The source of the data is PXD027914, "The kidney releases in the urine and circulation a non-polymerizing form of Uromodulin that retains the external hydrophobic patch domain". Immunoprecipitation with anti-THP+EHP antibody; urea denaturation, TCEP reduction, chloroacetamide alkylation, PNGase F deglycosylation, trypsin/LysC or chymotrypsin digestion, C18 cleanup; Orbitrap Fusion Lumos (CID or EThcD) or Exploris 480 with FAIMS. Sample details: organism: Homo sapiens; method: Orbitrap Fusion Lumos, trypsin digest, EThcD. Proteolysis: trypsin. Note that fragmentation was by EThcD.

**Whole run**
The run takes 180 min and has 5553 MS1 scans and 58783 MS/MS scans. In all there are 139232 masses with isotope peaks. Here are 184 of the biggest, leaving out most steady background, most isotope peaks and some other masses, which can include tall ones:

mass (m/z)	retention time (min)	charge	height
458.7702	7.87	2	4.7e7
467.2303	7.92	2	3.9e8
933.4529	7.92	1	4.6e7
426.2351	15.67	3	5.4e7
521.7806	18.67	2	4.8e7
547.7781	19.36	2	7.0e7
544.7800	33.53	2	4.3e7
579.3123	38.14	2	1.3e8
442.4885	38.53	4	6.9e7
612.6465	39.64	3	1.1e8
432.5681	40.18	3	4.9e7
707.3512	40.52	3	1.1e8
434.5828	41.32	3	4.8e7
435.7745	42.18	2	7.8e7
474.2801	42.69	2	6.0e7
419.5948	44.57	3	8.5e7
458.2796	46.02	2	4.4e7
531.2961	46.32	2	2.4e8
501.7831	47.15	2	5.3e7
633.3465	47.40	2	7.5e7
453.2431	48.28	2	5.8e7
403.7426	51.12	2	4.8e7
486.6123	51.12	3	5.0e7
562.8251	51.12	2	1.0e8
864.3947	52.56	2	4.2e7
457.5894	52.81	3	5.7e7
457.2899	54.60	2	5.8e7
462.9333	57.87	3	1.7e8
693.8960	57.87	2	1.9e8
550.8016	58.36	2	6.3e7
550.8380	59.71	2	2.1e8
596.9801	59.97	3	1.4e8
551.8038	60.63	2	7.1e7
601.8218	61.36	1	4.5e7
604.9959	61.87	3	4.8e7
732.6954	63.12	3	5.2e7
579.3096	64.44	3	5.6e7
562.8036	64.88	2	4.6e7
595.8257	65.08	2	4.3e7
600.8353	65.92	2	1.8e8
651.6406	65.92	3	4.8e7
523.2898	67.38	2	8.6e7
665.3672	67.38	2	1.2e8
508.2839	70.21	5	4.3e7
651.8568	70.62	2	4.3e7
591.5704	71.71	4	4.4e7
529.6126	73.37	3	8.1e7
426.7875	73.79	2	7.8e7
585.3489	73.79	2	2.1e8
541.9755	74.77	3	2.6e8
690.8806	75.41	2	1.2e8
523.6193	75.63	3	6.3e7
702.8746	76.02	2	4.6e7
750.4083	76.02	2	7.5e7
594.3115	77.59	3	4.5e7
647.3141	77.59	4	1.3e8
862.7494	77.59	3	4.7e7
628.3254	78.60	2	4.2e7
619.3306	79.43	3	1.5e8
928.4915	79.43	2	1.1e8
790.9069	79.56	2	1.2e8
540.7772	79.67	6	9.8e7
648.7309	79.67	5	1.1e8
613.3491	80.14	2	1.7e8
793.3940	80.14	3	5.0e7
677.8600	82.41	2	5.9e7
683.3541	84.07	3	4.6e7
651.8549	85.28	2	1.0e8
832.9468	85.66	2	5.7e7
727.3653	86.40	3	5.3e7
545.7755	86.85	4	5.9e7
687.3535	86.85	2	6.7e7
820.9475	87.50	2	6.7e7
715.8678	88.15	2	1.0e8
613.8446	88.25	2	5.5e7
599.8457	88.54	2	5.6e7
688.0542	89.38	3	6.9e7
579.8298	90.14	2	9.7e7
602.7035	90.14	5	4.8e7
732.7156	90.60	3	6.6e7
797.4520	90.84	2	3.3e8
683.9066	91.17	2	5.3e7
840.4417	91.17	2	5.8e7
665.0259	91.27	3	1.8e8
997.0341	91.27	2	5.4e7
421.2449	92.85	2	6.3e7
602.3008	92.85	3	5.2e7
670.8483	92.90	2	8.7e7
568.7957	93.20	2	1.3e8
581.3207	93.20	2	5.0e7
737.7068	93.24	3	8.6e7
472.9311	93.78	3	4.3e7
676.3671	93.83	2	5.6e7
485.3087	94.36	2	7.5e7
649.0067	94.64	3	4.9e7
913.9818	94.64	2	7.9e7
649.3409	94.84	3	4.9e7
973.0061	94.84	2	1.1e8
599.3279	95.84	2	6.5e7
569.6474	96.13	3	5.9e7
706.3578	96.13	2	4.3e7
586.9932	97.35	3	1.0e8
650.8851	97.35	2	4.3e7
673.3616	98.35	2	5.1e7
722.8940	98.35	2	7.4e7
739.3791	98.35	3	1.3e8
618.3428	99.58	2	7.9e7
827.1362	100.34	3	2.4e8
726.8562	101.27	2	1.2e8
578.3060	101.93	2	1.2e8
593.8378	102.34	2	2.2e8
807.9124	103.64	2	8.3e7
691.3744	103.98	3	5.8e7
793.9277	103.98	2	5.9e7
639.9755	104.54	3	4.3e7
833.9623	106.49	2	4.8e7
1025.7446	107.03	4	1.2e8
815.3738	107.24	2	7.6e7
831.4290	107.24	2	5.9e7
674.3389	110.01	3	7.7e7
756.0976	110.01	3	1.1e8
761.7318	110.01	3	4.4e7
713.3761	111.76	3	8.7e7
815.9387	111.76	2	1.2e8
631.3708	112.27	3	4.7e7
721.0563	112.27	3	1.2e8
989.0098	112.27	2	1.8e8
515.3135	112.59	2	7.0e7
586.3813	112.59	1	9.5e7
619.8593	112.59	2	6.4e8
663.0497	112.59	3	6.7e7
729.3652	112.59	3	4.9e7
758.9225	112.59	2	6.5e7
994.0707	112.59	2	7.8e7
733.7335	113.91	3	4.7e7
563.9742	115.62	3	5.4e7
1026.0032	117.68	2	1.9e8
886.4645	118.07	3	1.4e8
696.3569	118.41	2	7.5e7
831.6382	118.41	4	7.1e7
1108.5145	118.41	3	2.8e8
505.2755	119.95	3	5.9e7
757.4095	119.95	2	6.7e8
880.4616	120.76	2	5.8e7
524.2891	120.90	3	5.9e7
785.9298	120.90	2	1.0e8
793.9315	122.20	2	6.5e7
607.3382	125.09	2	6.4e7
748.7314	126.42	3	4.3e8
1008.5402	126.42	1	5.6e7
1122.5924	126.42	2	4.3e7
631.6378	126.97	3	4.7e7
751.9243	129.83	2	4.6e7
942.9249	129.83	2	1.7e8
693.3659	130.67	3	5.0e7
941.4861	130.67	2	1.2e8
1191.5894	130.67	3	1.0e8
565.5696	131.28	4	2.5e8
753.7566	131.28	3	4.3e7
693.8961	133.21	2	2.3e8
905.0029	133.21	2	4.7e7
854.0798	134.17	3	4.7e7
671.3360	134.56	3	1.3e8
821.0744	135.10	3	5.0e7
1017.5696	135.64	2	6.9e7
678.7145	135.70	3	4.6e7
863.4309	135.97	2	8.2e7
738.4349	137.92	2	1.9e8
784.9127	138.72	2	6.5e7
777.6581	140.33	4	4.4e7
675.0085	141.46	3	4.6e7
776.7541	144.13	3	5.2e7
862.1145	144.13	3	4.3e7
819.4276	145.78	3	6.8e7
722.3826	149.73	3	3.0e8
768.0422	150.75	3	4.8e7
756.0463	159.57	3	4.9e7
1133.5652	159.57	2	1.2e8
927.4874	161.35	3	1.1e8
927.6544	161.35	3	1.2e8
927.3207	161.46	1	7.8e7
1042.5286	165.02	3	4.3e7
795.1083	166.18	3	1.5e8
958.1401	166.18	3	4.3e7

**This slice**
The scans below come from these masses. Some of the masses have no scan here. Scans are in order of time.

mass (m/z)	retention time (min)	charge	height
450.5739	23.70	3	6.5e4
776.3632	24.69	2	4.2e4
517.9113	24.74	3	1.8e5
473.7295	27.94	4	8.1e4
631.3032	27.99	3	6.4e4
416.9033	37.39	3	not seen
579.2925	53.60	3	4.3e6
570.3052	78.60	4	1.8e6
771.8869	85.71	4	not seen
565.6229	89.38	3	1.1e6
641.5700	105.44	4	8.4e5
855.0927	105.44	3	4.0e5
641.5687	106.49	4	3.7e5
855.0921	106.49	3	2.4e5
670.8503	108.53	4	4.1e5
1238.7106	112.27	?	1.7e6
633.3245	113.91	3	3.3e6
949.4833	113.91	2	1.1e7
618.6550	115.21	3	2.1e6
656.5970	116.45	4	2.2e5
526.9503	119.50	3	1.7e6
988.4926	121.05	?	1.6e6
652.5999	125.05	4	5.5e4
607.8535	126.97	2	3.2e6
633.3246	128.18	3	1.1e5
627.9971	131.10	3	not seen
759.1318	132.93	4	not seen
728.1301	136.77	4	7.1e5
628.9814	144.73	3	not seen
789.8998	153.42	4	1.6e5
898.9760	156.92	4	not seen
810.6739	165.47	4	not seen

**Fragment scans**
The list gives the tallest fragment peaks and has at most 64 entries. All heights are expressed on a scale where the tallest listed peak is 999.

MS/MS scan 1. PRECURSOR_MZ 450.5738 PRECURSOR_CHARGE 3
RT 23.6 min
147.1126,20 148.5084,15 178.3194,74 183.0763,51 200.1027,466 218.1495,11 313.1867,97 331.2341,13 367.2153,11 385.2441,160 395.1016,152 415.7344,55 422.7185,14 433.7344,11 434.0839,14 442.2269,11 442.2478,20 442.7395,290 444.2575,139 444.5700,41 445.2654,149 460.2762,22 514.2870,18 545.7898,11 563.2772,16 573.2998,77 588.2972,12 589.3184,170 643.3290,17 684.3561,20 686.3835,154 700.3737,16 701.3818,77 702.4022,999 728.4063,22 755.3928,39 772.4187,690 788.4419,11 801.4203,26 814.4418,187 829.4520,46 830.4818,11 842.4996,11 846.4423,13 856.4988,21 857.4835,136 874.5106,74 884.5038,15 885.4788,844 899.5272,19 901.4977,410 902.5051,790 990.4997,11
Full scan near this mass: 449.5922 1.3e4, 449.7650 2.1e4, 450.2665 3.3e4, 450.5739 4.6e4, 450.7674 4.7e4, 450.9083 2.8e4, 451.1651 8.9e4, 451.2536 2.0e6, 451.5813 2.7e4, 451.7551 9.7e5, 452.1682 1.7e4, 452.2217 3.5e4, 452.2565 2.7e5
Peptide candidates:
1. TNKSDAPTFIGAK (80%)
2. TNKSDAPTFLGAK (10%)
The sequence fits with Ile and with Leu.
Fragments explained for the leading candidate: 444.5700 = prec-18^3 | 147.1126 = y1 | 563.2772 = c5 | 367.2153 = y7^2 | 990.4997 = z10 | 788.4419 = z8 | 218.1495 = y2
Apparently also in the isolation window: AQLEEIAK, charge 2, m/z 451.25; its peaks: 200.1027 = b2 | 313.1867 = b3 | 331.2341 = y3 | 442.2269 = b4 | 460.2762 = y4 | 589.3184 = y5 | 684.3561 = b6 | 702.4022 = y6 | 755.3928 = b7

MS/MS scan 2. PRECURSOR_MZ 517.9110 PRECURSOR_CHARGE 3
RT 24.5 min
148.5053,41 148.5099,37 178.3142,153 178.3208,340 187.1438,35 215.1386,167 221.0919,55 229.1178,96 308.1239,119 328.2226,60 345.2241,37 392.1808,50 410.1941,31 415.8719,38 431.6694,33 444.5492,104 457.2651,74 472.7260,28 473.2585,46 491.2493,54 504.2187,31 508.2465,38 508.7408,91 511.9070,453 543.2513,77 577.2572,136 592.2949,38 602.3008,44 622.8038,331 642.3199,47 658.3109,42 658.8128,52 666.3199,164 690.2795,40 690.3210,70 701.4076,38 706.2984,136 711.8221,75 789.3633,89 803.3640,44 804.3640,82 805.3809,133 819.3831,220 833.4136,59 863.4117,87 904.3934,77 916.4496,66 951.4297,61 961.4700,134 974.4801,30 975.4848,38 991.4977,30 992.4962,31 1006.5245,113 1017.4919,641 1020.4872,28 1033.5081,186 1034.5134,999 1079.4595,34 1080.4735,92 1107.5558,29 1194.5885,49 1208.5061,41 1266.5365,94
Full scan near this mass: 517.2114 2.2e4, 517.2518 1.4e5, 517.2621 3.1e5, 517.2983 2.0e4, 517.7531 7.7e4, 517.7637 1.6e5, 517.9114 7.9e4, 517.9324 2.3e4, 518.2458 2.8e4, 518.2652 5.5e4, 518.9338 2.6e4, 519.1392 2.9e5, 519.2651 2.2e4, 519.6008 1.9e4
Peptide candidates:
1. GYSPGPGGNFEEGRK (99%)
Peaks accounted for: 511.9070 = prec-18^3 | 622.8038 = y12^2 | 666.3199 = y13^2 | 308.1239 = b3 | 444.5492 = y13^3 | 1266.5365 = c13 | 1080.4735 = c11 | 863.4117 = z7 | 804.3640 = c9 | 711.8221 = c14^2 | 690.3210 = c8 | 951.4297 = c10 | 221.0919 = b2 | 658.8128 = z13^2+i | 473.2585 = z4 | 602.3008 = z5 | 658.3109 = z13^2 | 1208.5061 = c12-1 | 345.2241 = z3+1 | 1079.4595 = c11-1
Apparently also in the isolation window: TLLEGEESR, charge 2, m/z 517.26; its peaks: 215.1386 = b2 | 328.2226 = b3 | 457.2651 = b4 | 577.2572 = y5 | 706.2984 = y6 | 819.3831 = y7

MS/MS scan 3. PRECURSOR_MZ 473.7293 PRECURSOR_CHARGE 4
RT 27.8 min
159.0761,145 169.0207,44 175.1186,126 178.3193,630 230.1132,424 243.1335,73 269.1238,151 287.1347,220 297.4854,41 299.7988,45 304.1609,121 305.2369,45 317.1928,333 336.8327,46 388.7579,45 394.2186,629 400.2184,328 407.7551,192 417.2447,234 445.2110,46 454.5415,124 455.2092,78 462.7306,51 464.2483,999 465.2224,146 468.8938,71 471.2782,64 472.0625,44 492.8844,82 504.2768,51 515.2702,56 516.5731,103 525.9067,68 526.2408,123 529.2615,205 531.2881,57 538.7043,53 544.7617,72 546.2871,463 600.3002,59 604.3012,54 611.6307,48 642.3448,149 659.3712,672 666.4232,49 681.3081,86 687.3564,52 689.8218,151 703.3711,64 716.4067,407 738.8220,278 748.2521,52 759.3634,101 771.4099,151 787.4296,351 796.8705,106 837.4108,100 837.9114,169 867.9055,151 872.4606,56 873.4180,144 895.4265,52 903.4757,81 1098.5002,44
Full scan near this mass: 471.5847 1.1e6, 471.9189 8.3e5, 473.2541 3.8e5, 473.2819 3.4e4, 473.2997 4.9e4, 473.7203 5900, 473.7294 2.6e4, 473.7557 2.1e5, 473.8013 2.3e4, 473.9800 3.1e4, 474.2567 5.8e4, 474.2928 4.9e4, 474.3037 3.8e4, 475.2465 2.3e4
Peptide candidates:
1. SDVGKGHPEYYQDVAAR (98%)
Peaks accounted for: 317.1928 = y3 | 738.8220 = b13^2 | 837.9114 = z15^2+i | 867.9055 = c16^2 | 689.8218 = c12^2 | 175.1186 = y1 | 454.5415 = b12^3 | 526.2408 = b14^3+i | 796.8705 = c14^2 | 759.3634 = z13^2 | 837.4108 = z15^2 | 681.3081 = b12^2 | 492.8844 = b13^3 | 525.9067 = b14^3 | 531.2881 = y5 | 515.2702 = z5 | 462.7306 = c9^2 | 504.2768 = c5 | 445.2110 = b9-18^2 | 1098.5002 = z9
Apparently also in the isolation window: GTQLELER, charge 2, m/z 473.25; its peaks: 159.0761 = b2 | 287.1347 = b3 | 304.1609 = y2 | 400.2184 = b4 | 417.2447 = y3 | 529.2615 = b5 | 546.2871 = y4 | 642.3448 = b6 | 659.3712 = y5 | 787.4296 = y6

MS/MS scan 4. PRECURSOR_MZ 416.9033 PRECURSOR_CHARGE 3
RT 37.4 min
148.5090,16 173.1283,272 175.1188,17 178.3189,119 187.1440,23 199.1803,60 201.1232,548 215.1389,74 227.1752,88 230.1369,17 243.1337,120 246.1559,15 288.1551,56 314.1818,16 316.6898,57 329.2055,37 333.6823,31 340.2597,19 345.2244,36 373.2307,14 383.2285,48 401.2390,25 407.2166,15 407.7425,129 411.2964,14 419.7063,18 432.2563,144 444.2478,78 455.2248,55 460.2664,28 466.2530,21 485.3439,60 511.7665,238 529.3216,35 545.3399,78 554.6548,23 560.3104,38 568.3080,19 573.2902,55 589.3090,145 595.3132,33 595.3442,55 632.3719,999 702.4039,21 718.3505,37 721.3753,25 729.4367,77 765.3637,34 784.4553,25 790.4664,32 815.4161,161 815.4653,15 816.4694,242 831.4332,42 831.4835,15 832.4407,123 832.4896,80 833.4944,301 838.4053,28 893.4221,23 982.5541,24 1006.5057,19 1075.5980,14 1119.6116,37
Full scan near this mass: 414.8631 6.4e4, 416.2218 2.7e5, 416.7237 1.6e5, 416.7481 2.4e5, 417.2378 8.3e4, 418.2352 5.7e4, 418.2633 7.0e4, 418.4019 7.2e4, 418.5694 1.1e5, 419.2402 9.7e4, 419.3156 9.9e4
Peptide candidates:
1. LLLAGDPSTPHK (99%)
Peaks accounted for: 511.7665 = y10^2 | 227.1752 = b2 | 485.3439 = c5 | 199.1803 = a2 | 455.2248 = y9^2 | 560.3104 = c11^2 | 1119.6116 = c11 | 765.3637 = z7 | 333.6823 = y6^2 | 838.4053 = y8 | 784.4553 = c8 | 982.5541 = c10 | 893.4221 = z9 | 466.2530 = z4 | 340.2597 = b3 | 568.3080 = y11^2 | 1006.5057 = z10 | 419.7063 = y8^2 | 411.2964 = b4

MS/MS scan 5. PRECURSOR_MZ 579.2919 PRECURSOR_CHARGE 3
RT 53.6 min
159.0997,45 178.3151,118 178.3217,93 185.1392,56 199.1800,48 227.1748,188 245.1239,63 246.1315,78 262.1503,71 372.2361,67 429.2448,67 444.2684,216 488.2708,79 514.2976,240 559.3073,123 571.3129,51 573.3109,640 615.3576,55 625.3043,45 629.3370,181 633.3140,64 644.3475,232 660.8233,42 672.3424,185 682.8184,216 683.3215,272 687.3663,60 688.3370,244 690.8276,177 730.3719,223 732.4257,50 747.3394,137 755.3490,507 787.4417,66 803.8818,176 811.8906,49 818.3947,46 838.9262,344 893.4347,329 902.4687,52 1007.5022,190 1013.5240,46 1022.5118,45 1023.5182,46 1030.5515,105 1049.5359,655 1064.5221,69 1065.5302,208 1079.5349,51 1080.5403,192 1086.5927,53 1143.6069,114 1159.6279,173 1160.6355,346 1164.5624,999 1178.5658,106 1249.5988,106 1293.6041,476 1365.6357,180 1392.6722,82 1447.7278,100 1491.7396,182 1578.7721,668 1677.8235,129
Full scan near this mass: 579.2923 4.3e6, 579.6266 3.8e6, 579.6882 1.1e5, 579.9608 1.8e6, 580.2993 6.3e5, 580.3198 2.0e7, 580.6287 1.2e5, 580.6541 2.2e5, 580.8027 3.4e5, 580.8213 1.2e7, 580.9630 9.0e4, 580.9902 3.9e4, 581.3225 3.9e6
Peptide candidates:
1. IIEDANGYRDEVVSR (50%)
2. ILEDANGYRDEVVSR (50%)
The sequence fits with Ile and with Leu.
Fragments explained for the leading candidate: 1164.5624 = c10 | 1578.7721 = c14 | 1049.5359 = c9 | 573.3109 = z5 | 755.3490 = y13^2 | 1293.6041 = c11 | 893.4347 = c8 | 683.3215 = z12^2+i | 688.3370 = z6 | 730.3719 = c7 | 444.2684 = z4 | 682.8184 = z12^2 | 1065.5302 = z9+1 | 1080.5403 = y9 | 1007.5022 = z8 | 227.1748 = b2 | 672.3424 = c6-1 | 1491.7396 = c13 | 1365.6357 = z12+1 | 690.8276 = y12^2 | 803.8818 = z14^2 | 747.3394 = z13^2 | 559.3073 = c5 | 1178.5658 = z10 | 1249.5988 = z11 | 1392.6722 = c12 | 488.2708 = c4 | 246.1315 = z2 | 262.1503 = y2 | 1064.5221 = z9 | 372.2361 = c3-1 | 633.3140 = y11^2 | 245.1239 = y2-17 | 571.3129 = y5-18 | 811.8906 = y14^2 | 199.1800 = a2 | 1023.5182 = y8 | 159.0997 = z1 | 625.3043 = z11^2

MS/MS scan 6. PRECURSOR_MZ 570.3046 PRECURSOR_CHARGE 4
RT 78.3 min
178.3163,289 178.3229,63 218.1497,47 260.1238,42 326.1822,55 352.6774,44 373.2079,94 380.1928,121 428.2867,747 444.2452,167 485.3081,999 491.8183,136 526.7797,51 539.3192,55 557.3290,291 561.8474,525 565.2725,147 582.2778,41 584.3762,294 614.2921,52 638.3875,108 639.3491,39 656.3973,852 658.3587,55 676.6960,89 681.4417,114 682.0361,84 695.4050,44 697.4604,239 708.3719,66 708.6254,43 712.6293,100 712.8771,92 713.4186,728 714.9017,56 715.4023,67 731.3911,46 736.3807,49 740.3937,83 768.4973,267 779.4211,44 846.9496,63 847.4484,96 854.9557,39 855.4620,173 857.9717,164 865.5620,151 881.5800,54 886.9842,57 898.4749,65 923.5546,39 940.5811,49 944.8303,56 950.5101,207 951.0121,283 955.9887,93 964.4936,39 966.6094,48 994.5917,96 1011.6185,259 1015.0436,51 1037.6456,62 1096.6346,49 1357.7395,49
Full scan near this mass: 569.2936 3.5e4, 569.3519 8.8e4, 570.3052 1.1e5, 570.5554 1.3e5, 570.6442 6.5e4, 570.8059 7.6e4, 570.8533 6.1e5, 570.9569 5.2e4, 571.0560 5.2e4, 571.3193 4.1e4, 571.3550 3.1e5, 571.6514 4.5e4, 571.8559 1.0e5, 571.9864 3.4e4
Peptide candidates:
1. AYQQGRPVIDVALEHTDLPR (90%)
Peaks accounted for: 951.0121 = z17^2+i | 950.5101 = z17^2 | 857.9717 = z15^2 | 565.2725 = c5 | 380.1928 = c3 | 955.9887 = c17^2 | 676.6960 = z18^3 | 682.0361 = y18^3 | 715.4023 = c13^2+i | 898.4749 = c16^2 | 714.9017 = c13^2 | 658.3587 = c12^2 | 731.3911 = z13^2 | 352.6774 = b6^2 | 779.4211 = c14^2 | 964.4936 = z8 | 639.3491 = y17^3
Apparently also in the isolation window: SATIALVGPLAK, charge 2, m/z 570.85; its peaks: 218.1497 = y2 | 260.1238 = b3 | 373.2079 = b4 | 428.2867 = y4 | 444.2452 = b5 | 485.3081 = y5 | 557.3290 = b6 | 584.3762 = y6 | 656.3973 = b7 | 697.4604 = y7 | 713.4186 = b8 | 768.4973 = y8 | 881.5800 = y9 | 923.5546 = b10 | 994.5917 = b11

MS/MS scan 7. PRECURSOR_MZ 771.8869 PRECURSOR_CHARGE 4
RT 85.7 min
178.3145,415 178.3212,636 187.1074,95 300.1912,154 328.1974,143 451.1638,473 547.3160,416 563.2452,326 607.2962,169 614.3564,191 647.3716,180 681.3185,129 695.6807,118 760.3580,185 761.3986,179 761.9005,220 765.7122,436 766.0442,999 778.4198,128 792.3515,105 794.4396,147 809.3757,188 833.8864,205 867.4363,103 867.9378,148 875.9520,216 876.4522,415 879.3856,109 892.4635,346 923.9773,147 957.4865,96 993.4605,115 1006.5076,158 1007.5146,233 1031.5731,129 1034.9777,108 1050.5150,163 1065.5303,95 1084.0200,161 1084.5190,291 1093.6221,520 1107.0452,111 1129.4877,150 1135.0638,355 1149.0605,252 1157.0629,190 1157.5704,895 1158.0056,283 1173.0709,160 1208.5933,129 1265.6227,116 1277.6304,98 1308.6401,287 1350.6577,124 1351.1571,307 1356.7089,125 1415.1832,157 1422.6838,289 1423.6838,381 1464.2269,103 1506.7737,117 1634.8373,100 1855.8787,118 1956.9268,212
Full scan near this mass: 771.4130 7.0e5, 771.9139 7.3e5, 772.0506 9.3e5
Peptide candidates:
1. WTNINGIGNHDLAPGEIATHSEAINGQVR (90%)
Peaks accounted for: 1135.0638 = y22-17^2 | 1351.1571 = c26^2+i | 1173.0709 = c22^2 | 867.9378 = z17^2+i | 923.9773 = z18^2 | 1208.5933 = c23^2 | 1350.6577 = c26^2 | 1506.7737 = y14-18 | 1265.6227 = y12-17 | 1107.0452 = z21^2 | 1464.2269 = c28^2 | 867.4363 = z17^2 | 1277.6304 = z25^2 | 957.4865 = z9

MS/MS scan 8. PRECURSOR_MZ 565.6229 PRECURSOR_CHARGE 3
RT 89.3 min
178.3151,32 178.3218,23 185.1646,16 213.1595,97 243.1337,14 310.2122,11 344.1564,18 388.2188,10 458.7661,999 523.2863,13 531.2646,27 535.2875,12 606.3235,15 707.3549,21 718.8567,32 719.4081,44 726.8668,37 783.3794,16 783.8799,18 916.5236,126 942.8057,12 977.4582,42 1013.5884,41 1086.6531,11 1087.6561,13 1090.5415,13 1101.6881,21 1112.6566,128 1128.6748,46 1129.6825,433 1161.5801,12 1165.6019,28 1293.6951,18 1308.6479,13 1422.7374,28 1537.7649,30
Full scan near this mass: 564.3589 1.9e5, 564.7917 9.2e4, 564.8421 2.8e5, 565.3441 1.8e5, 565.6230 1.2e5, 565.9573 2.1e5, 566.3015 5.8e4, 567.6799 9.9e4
Peptide candidates:
1. IEQFALYPWKEDR (99%)
Peaks accounted for: 719.4081 = c6 | 977.4582 = z7 | 726.8668 = y11^2 | 718.8567 = z11^2 | 1537.7649 = c12 | 1422.7374 = c11 | 1165.6019 = c9 | 531.2646 = z4 | 783.8799 = z12^2+i | 1293.6951 = c10 | 783.3794 = z12^2 | 606.3235 = c5 | 243.1337 = b2 | 1308.6479 = z10 | 1090.5415 = z8 | 1161.5801 = z9 | 535.2875 = c4 | 388.2188 = c3

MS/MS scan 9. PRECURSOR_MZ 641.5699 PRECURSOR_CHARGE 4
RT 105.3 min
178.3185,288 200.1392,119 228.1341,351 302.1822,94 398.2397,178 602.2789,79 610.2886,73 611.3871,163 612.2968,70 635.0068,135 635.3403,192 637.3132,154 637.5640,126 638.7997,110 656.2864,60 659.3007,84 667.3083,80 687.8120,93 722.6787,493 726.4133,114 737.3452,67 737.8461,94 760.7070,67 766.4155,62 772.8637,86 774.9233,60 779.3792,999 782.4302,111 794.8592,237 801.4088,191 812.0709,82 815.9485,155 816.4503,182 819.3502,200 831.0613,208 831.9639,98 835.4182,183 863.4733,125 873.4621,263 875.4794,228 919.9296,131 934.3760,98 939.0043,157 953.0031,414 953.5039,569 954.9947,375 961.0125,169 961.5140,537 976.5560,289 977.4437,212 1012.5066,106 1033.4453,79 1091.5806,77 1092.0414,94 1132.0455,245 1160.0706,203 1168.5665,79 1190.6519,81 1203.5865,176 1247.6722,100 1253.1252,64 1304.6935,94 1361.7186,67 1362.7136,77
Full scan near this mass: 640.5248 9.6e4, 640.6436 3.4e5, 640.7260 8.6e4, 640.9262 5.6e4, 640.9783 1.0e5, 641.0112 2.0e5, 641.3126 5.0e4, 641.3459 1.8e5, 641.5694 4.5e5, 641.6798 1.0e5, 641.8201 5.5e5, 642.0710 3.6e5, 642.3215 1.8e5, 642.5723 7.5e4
Peptide candidates:
1. NLGLPVDHIDVGGGLGVDYDGTHSR (99%)
Peaks accounted for: 779.3792 = y23^3 | 722.6787 = y21^3 | 954.9947 = c19^2 | 228.1341 = b2 | 976.5560 = c9 | 873.4621 = c18^2 | 1132.0455 = z22^2 | 794.8592 = z16^2 | 977.4437 = z19^2 | 1160.0706 = c23^2 | 819.3502 = z7 | 816.4503 = c17^2+i | 398.2397 = b4 | 1203.5865 = c24^2 | 611.3871 = c6 | 815.9485 = c17^2 | 637.3132 = prec-17^4 | 919.9296 = z18^2 | 637.5640 = prec-17^4+i | 863.4733 = c8 | 200.1392 = a2 | 726.4133 = c7 | 638.7997 = y12^2 | 1012.5066 = c20^2 | 1247.6722 = c12 | 934.3760 = z8 | 1304.6935 = c13 | 737.8461 = z15^2+i | 302.1822 = c3 | 687.8120 = z14^2 | 659.3007 = z13^2 | 1190.6519 = c11 | 667.3083 = y13^2 | 1033.4453 = z9 | 602.2789 = z11^2 | 1168.5665 = y23^2 | 1091.5806 = c10 | 1362.7136 = c14+i | 610.2886 = y11^2 | 737.3452 = z15^2 | 1361.7186 = c14 | 766.4155 = c16^2 | 656.2864 = z6

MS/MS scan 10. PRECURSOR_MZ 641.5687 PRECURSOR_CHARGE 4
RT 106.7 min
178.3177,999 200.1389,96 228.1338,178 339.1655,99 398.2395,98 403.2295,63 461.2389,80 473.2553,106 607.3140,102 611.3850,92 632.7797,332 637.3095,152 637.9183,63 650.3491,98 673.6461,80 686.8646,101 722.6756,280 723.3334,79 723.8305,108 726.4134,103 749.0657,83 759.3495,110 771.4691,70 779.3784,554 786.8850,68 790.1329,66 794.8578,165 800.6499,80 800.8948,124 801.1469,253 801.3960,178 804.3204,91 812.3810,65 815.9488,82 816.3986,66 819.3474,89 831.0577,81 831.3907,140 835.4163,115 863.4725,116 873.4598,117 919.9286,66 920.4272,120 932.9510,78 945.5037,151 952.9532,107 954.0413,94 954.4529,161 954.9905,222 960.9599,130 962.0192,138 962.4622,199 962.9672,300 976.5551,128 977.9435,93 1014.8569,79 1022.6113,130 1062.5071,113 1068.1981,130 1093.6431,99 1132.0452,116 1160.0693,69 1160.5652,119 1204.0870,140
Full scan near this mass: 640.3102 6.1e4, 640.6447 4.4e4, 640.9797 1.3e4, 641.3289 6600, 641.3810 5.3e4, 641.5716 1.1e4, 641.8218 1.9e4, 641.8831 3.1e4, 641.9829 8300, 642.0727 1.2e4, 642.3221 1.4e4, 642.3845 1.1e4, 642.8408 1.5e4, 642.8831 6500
The same precursor as scan 9. The peaks in common include scan 9's c19^2, c23^2, y21^3, y23^3, z7, z16^2, z18^2 and z22^2.
Peptide candidates:
1. NLGLPVDHIDVGGGLGVDYDGTHSR (90%)
Peaks accounted for: 779.3784 = y23^3 | 722.6756 = y21^3 | 954.9905 = c19^2 | 228.1338 = b2 | 794.8578 = z16^2 | 637.3095 = prec-17^4 | 976.5551 = c9 | 920.4272 = z18^2+i | 1160.5652 = z23^2 | 873.4598 = c18^2 | 1132.0452 = z22^2 | 863.4725 = c8 | 726.4134 = c7 | 607.3140 = b12-17^2 | 398.2395 = b4 | 200.1389 = a2 | 611.3850 = c6 | 819.3474 = z7 | 815.9488 = c17^2 | 1160.0693 = c23^2 | 919.9286 = z18^2

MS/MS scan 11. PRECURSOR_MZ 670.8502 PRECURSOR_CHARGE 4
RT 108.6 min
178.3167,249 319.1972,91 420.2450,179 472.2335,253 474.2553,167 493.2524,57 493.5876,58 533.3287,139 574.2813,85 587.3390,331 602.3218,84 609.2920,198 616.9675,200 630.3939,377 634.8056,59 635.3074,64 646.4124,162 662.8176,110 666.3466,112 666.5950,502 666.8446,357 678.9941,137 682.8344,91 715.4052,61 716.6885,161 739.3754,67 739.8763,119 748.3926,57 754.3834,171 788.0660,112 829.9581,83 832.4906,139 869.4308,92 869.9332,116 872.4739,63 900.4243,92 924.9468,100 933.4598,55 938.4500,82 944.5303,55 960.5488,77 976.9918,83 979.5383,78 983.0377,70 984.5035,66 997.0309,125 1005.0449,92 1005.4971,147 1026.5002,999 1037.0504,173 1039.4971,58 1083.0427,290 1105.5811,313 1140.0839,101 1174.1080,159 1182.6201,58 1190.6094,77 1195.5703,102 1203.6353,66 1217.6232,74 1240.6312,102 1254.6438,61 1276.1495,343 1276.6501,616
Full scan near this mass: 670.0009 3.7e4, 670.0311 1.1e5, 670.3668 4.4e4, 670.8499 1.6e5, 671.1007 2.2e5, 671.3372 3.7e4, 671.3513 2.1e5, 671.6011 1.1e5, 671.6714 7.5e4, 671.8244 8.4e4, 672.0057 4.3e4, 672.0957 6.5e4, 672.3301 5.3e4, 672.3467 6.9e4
Peptide candidates: no peptide assigned

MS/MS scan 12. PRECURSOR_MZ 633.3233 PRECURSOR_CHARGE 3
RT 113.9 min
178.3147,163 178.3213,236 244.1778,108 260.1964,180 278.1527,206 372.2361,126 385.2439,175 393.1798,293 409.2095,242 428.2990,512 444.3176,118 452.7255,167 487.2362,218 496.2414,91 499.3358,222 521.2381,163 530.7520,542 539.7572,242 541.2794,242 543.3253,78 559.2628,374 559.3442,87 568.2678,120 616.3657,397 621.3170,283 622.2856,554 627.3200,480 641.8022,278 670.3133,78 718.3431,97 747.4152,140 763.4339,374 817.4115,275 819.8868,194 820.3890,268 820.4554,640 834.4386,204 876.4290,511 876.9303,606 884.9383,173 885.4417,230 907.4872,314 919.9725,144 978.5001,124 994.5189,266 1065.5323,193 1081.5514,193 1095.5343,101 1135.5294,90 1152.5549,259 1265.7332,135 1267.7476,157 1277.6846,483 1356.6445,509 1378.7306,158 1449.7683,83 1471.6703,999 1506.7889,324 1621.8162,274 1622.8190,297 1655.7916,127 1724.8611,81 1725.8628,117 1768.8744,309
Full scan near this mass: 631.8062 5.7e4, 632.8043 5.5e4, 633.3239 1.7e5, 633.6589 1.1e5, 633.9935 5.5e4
Peptide candidates:
1. LM[+15.9949]DGATLVSSSGFGDALIK (99%)
Peaks accounted for: 1471.6703 = c15 | 820.4554 = y8 | 622.2856 = c6 | 428.2990 = z4 | 1356.6445 = c14 | 1277.6846 = z13 | 627.3200 = prec-18^3 | 616.3657 = y6 | 763.4339 = y7 | 1506.7889 = z16 | 907.4872 = y9 | 1768.8744 = c18 | 1622.8190 = z17+1 | 393.1798 = c3 | 817.4115 = b8 | 1621.8162 = z17 | 994.5189 = y10 | 1152.5549 = c12 | 541.2794 = y11^2 | 885.4417 = z18^2+i | 278.1527 = c2 | 834.4386 = c8 | 1081.5514 = y11 | 1065.5323 = z11 | 260.1964 = y2 | 385.2439 = internal ATLV | 884.9383 = z18^2 | 521.2381 = c5 | 1378.7306 = z14 | 747.4152 = z7 | 1655.7916 = c17 | 978.5001 = z10 | 444.3176 = y4 | 244.1778 = z2 | 1095.5343 = c11 | 718.3431 = b7 | 1135.5294 = b12 | 559.3442 = y5 | 1449.7683 = z15 | 543.3253 = z5

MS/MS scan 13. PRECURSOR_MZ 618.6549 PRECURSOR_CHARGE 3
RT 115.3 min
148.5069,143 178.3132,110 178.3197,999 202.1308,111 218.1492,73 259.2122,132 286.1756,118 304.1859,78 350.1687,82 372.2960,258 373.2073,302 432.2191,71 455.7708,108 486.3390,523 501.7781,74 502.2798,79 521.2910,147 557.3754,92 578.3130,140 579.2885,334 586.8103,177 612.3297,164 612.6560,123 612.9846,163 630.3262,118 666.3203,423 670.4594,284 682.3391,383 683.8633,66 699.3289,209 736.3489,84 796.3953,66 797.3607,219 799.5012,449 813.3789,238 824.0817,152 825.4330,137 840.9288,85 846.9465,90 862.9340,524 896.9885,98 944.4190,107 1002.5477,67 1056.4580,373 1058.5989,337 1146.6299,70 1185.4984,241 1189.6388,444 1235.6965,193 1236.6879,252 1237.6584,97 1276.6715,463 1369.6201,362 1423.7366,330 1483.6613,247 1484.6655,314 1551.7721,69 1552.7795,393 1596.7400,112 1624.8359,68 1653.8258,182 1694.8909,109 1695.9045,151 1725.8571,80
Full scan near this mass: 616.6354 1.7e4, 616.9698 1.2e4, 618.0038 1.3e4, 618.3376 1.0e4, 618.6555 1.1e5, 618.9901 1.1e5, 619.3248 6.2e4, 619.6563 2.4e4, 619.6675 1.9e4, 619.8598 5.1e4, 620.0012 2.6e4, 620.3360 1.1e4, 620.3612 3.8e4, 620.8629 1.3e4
Peptide candidates:
1. LKLNAIEQMMSFETAK (99%)
Peaks accounted for: 862.9340 = c15^2 | 486.3390 = c4 | 1276.6715 = c11 | 799.5012 = c7 | 1189.6388 = c10 | 666.3203 = z6 | 1552.7795 = c13 | 682.3391 = y6 | 1056.4580 = z9 | 1369.6201 = z12 | 1058.5989 = c9 | 579.2885 = z5 | 1423.7366 = c12 | 1484.6655 = z13+1 | 670.4594 = c6 | 372.2960 = c3 | 1483.6613 = z13 | 1185.4984 = z10 | 813.3789 = y7 | 797.3607 = z7 | 1653.8258 = c14 | 586.8103 = b10^2 | 521.2910 = b9^2 | 259.2122 = c2 | 630.3262 = b11^2 | 1596.7400 = z14 | 202.1308 = z2 | 455.7708 = b8^2 | 944.4190 = y8 | 557.3754 = c5 | 1725.8571 = z15+1 | 304.1859 = z3+1 | 218.1492 = y2 | 432.2191 = z4 | 1551.7721 = c13-1

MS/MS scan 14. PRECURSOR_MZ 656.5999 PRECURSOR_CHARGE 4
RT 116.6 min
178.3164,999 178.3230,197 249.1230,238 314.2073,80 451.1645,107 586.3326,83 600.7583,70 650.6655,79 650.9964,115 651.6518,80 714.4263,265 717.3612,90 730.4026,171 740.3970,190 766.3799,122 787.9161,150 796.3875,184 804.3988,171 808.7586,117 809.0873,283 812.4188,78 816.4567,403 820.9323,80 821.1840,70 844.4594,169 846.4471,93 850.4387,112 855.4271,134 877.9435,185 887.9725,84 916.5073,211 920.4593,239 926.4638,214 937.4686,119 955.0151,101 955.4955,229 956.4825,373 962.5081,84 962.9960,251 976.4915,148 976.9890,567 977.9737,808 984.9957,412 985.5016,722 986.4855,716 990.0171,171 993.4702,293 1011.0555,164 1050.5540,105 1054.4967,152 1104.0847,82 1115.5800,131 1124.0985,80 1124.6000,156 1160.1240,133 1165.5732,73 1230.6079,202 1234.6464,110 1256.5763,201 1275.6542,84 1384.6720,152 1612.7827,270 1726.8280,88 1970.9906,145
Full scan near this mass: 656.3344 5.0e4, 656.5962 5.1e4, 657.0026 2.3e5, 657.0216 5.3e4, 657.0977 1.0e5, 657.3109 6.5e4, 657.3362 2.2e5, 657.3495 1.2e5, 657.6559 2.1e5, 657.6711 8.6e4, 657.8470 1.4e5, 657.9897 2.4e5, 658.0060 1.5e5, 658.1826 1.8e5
Peptide candidates:
1. TVC[+57.0215]EPIFEKPLKDISFGQVLM[+15.9949]R (90%)
Peaks accounted for: 816.4567 = z14^2 | 993.4702 = c8 | 990.0171 = c17^2 | 730.4026 = c12^2 | 844.4594 = c14^2 | 1011.0555 = z17^2 | 1124.6000 = z19^2+i | 787.9161 = c13^2 | 1160.1240 = c20^2 | 937.4686 = z8 | 850.4387 = z7 | 1050.5540 = z9 | 717.3612 = c6 | 887.9725 = c15^2 | 1124.0985 = z19^2 | 1165.5732 = z10

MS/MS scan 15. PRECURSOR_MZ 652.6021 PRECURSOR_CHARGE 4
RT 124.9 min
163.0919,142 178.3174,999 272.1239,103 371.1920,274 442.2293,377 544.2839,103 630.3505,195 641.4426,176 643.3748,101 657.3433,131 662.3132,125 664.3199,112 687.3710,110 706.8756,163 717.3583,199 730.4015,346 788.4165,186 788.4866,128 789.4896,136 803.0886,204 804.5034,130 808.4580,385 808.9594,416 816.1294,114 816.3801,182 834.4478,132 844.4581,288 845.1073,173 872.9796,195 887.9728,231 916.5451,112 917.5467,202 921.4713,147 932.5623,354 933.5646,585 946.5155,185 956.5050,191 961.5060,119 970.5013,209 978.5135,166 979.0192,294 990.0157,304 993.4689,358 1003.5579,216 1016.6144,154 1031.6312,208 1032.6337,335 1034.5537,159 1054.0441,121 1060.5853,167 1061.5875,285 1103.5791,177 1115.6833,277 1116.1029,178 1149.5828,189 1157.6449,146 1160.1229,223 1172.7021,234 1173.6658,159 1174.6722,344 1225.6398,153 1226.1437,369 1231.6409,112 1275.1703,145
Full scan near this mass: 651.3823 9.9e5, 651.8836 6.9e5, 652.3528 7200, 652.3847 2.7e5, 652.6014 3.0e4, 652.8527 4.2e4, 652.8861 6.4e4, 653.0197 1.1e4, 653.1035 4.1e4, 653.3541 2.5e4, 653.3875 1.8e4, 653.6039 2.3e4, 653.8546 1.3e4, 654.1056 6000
Against scan 14, the neutral mass is about 15.99 Da lighter. Shared peaks include scan 14's c6, c8, c12^2, c14^2, c15^2, c17^2 and c20^2. Shifted by that mass, divided by the ion's charge: scan 14's z7 to 834.4478, z8 to 921.4713, z9 to 1034.5537, z10 to 1149.5828, z14^2 to 808.4580.
Peptide candidates:
1. TVC[+57.0215]EPIFEKPLKDISFGQVLMR (90%)
Peaks accounted for: 808.9594 = z14^2+i | 808.4580 = z14^2 | 1226.1437 = c21^2+i | 993.4689 = c8 | 730.4015 = c12^2 | 990.0157 = c17^2 | 844.4581 = c14^2 | 887.9728 = c15^2 | 1160.1229 = c20^2 | 803.0886 = y20^3 | 717.3583 = c6 | 872.9796 = z15^2 | 630.3505 = z5 | 1149.5828 = z10 | 946.5155 = z16^2 | 1116.1029 = z19^2 | 1103.5791 = c19^2 | 1034.5537 = z9 | 1225.6398 = c21^2 | 921.4713 = z8 | 834.4478 = z7 | 1054.0441 = c18^2 | 961.5060 = c16^2 | 687.3710 = z6

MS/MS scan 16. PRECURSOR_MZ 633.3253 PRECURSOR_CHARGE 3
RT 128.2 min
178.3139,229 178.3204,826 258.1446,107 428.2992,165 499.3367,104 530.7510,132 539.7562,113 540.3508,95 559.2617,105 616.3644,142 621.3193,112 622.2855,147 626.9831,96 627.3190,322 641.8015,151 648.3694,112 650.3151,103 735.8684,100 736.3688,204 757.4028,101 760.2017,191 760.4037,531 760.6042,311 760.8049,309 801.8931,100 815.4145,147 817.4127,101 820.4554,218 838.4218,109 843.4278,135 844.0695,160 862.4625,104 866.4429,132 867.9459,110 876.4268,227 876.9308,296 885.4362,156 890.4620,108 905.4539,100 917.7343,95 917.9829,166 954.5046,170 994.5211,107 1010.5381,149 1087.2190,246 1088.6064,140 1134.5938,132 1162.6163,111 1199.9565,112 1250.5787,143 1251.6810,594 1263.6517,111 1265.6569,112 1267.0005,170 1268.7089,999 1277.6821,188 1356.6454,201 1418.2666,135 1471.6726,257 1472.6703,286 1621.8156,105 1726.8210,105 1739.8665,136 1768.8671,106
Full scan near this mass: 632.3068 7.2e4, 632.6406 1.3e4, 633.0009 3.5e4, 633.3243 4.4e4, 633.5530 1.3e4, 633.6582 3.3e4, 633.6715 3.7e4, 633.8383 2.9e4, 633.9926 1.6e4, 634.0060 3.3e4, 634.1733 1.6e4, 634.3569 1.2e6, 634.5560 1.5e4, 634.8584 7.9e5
The same precursor as scan 12, but 14 min later. Shared peaks include that scan's c15, c18, y6, y8, y10, z4, z13 and z17.
Peptide candidates:
1. LM[+15.9949]DGATLVSSSGFGDALIK (99%)
Peaks accounted for: 627.3190 = prec-18^3 | 1472.6703 = c15+i | 1471.6726 = c15 | 820.4554 = y8 | 1356.6454 = c14 | 1277.6821 = z13 | 428.2992 = z4 | 622.2855 = c6 | 616.3644 = y6 | 1162.6163 = y12-18 | 890.4620 = y9-17 | 994.5211 = y10 | 1768.8671 = c18 | 1621.8156 = z17 | 817.4127 = b8

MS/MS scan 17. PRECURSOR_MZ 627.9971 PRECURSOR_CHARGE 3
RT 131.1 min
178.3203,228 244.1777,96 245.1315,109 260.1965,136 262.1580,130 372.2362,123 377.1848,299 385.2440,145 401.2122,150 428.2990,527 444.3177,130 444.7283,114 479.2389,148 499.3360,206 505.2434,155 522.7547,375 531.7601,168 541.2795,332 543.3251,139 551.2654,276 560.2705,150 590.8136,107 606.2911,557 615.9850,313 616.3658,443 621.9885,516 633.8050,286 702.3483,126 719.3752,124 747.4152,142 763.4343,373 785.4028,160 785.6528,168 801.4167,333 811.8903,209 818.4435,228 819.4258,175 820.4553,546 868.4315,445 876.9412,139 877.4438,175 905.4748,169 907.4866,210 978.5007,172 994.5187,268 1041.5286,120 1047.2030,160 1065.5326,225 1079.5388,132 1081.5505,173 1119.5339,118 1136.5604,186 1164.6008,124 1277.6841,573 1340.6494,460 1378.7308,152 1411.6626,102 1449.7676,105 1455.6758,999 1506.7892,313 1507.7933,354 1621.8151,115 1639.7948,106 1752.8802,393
Compared with scan 12, the neutral mass is about 15.98 Da lighter. Shared peaks include that scan's z7, z10, z11, z13, z14, z15, z16 and z17. Shifted by that mass: scan 12's b7 to 702.3483, b8 to 801.4167, b12 to 1119.5339, c8 to 818.4435, c11 to 1079.5388.
Peptide candidates:
1. LMDGATLVSSSGFGDALIK (90%)
Peaks accounted for: 1455.6758 = c15 | 1277.6841 = z13 | 606.2911 = c6 | 820.4553 = y8 | 428.2990 = z4 | 621.9885 = prec-18^3 | 1340.6494 = c14 | 616.3658 = y6 | 1752.8802 = c18 | 763.4343 = y7 | 1507.7933 = z16+1 | 801.4167 = b8 | 541.2795 = y11^2 | 1506.7892 = z16 | 377.1848 = c3 | 994.5187 = y10 | 818.4435 = c8 | 1065.5326 = z11 | 907.4866 = y9 | 1136.5604 = c12 | 819.4258 = y17^2 | 1081.5505 = y11 | 978.5007 = z10 | 905.4748 = c9 | 505.2434 = c5 | 1378.7308 = z14 | 385.2440 = internal ATLV | 747.4152 = z7 | 543.3251 = z5 | 260.1965 = y2 | 1079.5388 = c11 | 262.1580 = c2 | 444.3177 = y4 | 702.3483 = b7 | 1164.6008 = z12 | 719.3752 = c7 | 1119.5339 = b12 | 1621.8151 = z17 | 245.1315 = b2 | 590.8136 = y12^2 | 1639.7948 = c17 | 1449.7676 = z15 | 244.1777 = z2

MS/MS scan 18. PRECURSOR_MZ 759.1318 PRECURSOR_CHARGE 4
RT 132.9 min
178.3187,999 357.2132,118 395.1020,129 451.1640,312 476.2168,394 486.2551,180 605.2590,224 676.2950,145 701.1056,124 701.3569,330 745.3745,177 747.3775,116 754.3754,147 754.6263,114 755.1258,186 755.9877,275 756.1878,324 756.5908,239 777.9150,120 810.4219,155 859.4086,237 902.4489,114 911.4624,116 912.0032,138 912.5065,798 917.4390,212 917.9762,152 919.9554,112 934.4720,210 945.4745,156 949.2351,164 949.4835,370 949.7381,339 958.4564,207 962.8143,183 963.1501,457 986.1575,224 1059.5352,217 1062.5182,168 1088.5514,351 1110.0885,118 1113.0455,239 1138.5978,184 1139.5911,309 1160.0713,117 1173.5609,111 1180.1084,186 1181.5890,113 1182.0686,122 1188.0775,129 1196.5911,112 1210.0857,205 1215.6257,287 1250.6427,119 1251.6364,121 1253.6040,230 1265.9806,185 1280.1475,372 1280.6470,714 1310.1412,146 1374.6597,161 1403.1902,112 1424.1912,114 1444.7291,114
Peptide candidates:
1. MTPEEALAGATQHAATALGLGDTHGSLEVGK (99%)
Peaks accounted for: 1280.6470 = z27^2+i | 963.1501 = z30^3+i | 476.2168 = c4 | 1280.1475 = z27^2 | 701.3569 = y29^4+i | 1215.6257 = z26^2 | 1113.0455 = c23^2 | 859.4086 = c8-1 | 605.2590 = c5 | 1059.5352 = z22^2 | 917.4390 = c9 | 934.4720 = y29^3 | 1210.0857 = c25^2 | 1180.1084 = z25^2 | 962.8143 = z30^3 | 1062.5182 = c22^2 | 1374.6597 = c28^2 | 810.4219 = z8 | 1310.1412 = c27^2 | 676.2950 = c6 | 701.1056 = y29^4 | 1251.6364 = y13-18 | 777.9150 = y16^2 | 357.2132 = internal ATAL | 911.4624 = z9 | 1424.1912 = c29^2 | 754.6263 = prec-18^4 | 919.9554 = c19^2 | 1196.5911 = z12

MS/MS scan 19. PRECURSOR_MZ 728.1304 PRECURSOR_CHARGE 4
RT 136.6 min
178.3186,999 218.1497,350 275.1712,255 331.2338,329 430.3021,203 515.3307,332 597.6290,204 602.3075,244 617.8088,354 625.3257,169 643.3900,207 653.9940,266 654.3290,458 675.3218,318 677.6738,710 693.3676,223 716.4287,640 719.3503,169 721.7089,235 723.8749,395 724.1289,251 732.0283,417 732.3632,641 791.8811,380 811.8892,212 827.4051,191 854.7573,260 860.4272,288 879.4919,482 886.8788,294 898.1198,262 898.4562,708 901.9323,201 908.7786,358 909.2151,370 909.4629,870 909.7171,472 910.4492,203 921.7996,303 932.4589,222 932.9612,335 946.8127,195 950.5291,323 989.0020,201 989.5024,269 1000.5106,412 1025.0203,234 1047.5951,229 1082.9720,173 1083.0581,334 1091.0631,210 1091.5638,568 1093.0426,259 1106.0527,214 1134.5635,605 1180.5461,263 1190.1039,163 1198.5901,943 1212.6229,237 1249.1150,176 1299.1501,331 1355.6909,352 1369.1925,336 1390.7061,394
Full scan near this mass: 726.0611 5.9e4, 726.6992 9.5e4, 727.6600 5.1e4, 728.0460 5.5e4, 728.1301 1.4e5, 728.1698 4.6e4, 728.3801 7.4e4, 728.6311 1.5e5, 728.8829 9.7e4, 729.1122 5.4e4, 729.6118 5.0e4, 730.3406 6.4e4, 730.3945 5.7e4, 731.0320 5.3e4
Peptide candidates:
1. RNPFHPFSSFDTATLAGLAYGQTVLAK (99%)
Peaks accounted for: 1198.5901 = c22^2 | 677.6738 = b19^3 | 898.4562 = b25^3+i | 732.3632 = b6-17 | 716.4287 = y7 | 1134.5635 = c21^2 | 879.4919 = y8 | 654.3290 = b18^3+i | 732.0283 = b20^3 | 1000.5106 = c8 | 723.8749 = prec-17^4 | 1390.7061 = c26^2 | 617.8088 = c10^2 | 218.1497 = y2 | 1369.1925 = z26^2 | 932.9612 = c17^2+i | 515.3307 = z5 | 331.2338 = y3 | 950.5291 = y9 | 675.3218 = c11^2 | 921.7996 = b26^3 | 860.4272 = b24^3 | 989.5024 = c18^2+i | 653.9940 = b18^3 | 898.1198 = b25^3 | 724.1289 = prec-17^4+i | 1047.5951 = z10 | 932.4589 = c17^2 | 1106.0527 = c20^2 | 811.8892 = c14^2 | 643.3900 = z6 | 430.3021 = y4 | 989.0020 = c18^2 | 827.4051 = b23^3 | 1249.1150 = c23^2 | 1190.1039 = z23^2

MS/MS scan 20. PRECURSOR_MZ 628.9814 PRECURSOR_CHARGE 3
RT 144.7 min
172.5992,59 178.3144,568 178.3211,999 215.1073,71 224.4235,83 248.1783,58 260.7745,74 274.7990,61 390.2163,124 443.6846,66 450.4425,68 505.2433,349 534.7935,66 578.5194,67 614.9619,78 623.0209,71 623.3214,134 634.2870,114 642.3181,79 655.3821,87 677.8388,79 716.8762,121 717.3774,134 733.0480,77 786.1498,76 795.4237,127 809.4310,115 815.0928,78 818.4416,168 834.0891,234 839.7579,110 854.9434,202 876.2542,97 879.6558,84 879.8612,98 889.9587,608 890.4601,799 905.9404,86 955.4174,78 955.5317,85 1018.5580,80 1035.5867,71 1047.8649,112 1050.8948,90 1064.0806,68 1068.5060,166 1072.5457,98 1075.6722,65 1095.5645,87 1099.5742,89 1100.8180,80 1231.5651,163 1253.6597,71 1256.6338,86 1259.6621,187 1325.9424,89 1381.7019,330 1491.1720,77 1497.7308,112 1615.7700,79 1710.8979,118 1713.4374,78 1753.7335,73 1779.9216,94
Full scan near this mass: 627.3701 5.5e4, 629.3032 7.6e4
Peptide candidates:
1. C[+57.0215]LVDEFSSLYVFHLR (99%)
Peaks accounted for: 505.2433 = c4 | 1381.7019 = z11 | 854.9434 = z14^2 | 818.4416 = z6 | 1068.5060 = c9 | 1231.5651 = c10 | 390.2163 = c3 | 634.2870 = c5 | 1497.7308 = z12+1 | 655.3821 = z5 | 1018.5580 = z8 | 955.4174 = c8 | 1253.6597 = z10+1

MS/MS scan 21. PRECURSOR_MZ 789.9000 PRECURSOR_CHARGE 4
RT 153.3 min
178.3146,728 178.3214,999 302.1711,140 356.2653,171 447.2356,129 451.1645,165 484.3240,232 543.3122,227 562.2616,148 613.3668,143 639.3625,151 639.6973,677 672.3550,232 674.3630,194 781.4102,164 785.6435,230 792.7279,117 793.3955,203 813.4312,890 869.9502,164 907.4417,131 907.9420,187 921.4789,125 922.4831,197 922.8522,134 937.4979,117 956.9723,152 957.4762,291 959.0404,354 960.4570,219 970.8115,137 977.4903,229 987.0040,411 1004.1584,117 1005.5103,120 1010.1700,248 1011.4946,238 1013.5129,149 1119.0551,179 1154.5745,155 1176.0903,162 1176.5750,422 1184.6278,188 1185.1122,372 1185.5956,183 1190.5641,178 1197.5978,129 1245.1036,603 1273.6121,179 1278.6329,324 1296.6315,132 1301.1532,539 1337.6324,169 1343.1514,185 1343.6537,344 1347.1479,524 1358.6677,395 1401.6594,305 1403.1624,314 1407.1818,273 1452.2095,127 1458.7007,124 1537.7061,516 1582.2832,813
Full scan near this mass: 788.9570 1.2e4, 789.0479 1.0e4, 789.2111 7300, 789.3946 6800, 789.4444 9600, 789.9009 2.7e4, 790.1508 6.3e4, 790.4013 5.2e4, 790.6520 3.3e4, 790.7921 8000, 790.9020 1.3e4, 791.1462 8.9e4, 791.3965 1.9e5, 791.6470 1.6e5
Peptide candidates:
1. KPLQEFC[+57.0215]EVLVDYVSAGHFGVYEQLTK (99%)
Peaks accounted for: 1343.6537 = c23^2+i | 1401.6594 = z24^2 | 957.4762 = y17^2+i | 1407.1818 = c24^2 | 1010.1700 = y26^3 | 672.3550 = b11^2 | 484.3240 = c4 | 785.6435 = prec-17^4 | 922.4831 = z8+1 | 907.9420 = y16^2+i | 1343.1514 = c23^2 | 1119.0551 = c19^2 | 356.2653 = c3 | 1337.6324 = z23^2 | 781.4102 = y6 | 956.9723 = y17^2 | 1013.5129 = y18^2 | 613.3668 = c5 | 907.4417 = y16^2 | 921.4789 = z8 | 1005.5103 = z18^2 | 792.7279 = b21^3 | 937.4979 = y8 | 1004.1584 = b26^3

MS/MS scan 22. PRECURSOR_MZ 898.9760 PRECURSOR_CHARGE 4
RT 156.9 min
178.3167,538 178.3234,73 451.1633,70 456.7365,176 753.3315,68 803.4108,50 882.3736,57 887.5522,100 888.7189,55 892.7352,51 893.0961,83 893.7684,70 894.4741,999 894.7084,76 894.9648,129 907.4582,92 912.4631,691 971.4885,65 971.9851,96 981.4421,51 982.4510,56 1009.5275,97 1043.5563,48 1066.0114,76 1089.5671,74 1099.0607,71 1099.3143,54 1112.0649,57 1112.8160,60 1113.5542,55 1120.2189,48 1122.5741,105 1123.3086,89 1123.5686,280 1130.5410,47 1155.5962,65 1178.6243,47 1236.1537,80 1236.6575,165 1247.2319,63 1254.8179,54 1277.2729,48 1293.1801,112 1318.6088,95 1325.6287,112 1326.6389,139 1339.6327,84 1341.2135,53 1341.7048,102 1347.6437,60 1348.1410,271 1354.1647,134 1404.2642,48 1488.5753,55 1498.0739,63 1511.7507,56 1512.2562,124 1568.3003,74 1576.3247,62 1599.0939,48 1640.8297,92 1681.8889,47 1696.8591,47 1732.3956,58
Peptide candidates:
1. NTLILLTTNAGTELISQVC[+57.0215]KDPANIPEPEEIAK (90%)
Peaks accounted for: 894.4741 = prec-18^4 | 912.4631 = y8 | 1123.5686 = z10 | 456.7365 = y8^2 | 1236.6575 = c23^2+i | 1354.1647 = z25^2 | 894.9648 = prec-17^4+i | 1512.2562 = z28^2+i | 1293.1801 = c24^2 | 1122.5741 = y10-17 | 1341.7048 = b25^2+i | 887.5522 = c8 | 1009.5275 = z9 | 1236.1537 = c23^2 | 894.7084 = prec-17^4 | 1568.3003 = z29^2 | 1576.3247 = y29^2 | 1732.3956 = c32^2 | 1511.7507 = z28^2 | 1341.2135 = b25^2 | 1696.8591 = c31^2

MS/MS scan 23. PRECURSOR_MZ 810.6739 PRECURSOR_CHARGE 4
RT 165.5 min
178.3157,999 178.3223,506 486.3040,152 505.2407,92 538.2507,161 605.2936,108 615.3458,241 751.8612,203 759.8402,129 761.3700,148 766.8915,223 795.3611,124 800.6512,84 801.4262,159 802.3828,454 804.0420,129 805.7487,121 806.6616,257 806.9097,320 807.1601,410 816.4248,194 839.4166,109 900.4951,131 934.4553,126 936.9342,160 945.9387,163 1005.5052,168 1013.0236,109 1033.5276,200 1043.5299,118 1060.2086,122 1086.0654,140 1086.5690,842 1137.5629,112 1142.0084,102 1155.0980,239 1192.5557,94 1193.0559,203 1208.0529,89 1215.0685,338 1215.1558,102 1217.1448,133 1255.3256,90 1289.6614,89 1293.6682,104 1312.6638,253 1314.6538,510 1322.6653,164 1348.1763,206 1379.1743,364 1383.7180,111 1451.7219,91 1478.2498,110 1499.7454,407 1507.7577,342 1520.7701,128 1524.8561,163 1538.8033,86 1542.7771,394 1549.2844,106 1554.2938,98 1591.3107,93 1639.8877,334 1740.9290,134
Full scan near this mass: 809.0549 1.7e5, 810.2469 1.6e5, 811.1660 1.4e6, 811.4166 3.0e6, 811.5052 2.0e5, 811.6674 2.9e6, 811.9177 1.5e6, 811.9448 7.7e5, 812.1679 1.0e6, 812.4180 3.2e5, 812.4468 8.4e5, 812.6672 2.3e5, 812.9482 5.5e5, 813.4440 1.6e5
Peptide candidates: no reliable match

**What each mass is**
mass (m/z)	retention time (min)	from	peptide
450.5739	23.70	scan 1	TNKSDAPTFIGAK (I or L uncertain)
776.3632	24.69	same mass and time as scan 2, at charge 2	GYSPGPGGNFEEGRK
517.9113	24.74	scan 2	GYSPGPGGNFEEGRK
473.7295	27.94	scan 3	SDVGKGHPEYYQDVAAR
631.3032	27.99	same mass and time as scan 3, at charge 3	SDVGKGHPEYYQDVAAR
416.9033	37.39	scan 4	LLLAGDPSTPHK
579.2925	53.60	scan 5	IIEDANGYRDEVVSR (I or L uncertain)
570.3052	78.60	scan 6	AYQQGRPVIDVALEHTDLPR
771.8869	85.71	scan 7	WTNINGIGNHDLAPGEIATHSEAINGQVR
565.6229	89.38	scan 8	IEQFALYPWKEDR
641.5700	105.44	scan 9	NLGLPVDHIDVGGGLGVDYDGTHSR
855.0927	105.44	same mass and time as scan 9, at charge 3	NLGLPVDHIDVGGGLGVDYDGTHSR
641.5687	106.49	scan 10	NLGLPVDHIDVGGGLGVDYDGTHSR
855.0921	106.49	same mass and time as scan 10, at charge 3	NLGLPVDHIDVGGGLGVDYDGTHSR
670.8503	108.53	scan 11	not assigned
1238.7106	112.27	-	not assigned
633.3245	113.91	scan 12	LM[+15.9949]DGATLVSSSGFGDALIK
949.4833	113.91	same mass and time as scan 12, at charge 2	LM[+15.9949]DGATLVSSSGFGDALIK
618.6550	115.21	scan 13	LKLNAIEQMMSFETAK
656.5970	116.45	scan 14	TVC[+57.0215]EPIFEKPLKDISFGQVLM[+15.9949]R
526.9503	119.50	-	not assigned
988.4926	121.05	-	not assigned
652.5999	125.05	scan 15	TVC[+57.0215]EPIFEKPLKDISFGQVLMR
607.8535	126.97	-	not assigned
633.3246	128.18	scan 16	LM[+15.9949]DGATLVSSSGFGDALIK
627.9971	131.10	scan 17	LMDGATLVSSSGFGDALIK
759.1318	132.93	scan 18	MTPEEALAGATQHAATALGLGDTHGSLEVGK
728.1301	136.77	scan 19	RNPFHPFSSFDTATLAGLAYGQTVLAK
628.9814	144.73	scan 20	C[+57.0215]LVDEFSSLYVFHLR
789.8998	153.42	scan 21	KPLQEFC[+57.0215]EVLVDYVSAGHFGVYEQLTK
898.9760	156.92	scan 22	NTLILLTTNAGTELISQVC[+57.0215]KDPANIPEPEEIAK
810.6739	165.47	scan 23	not assigned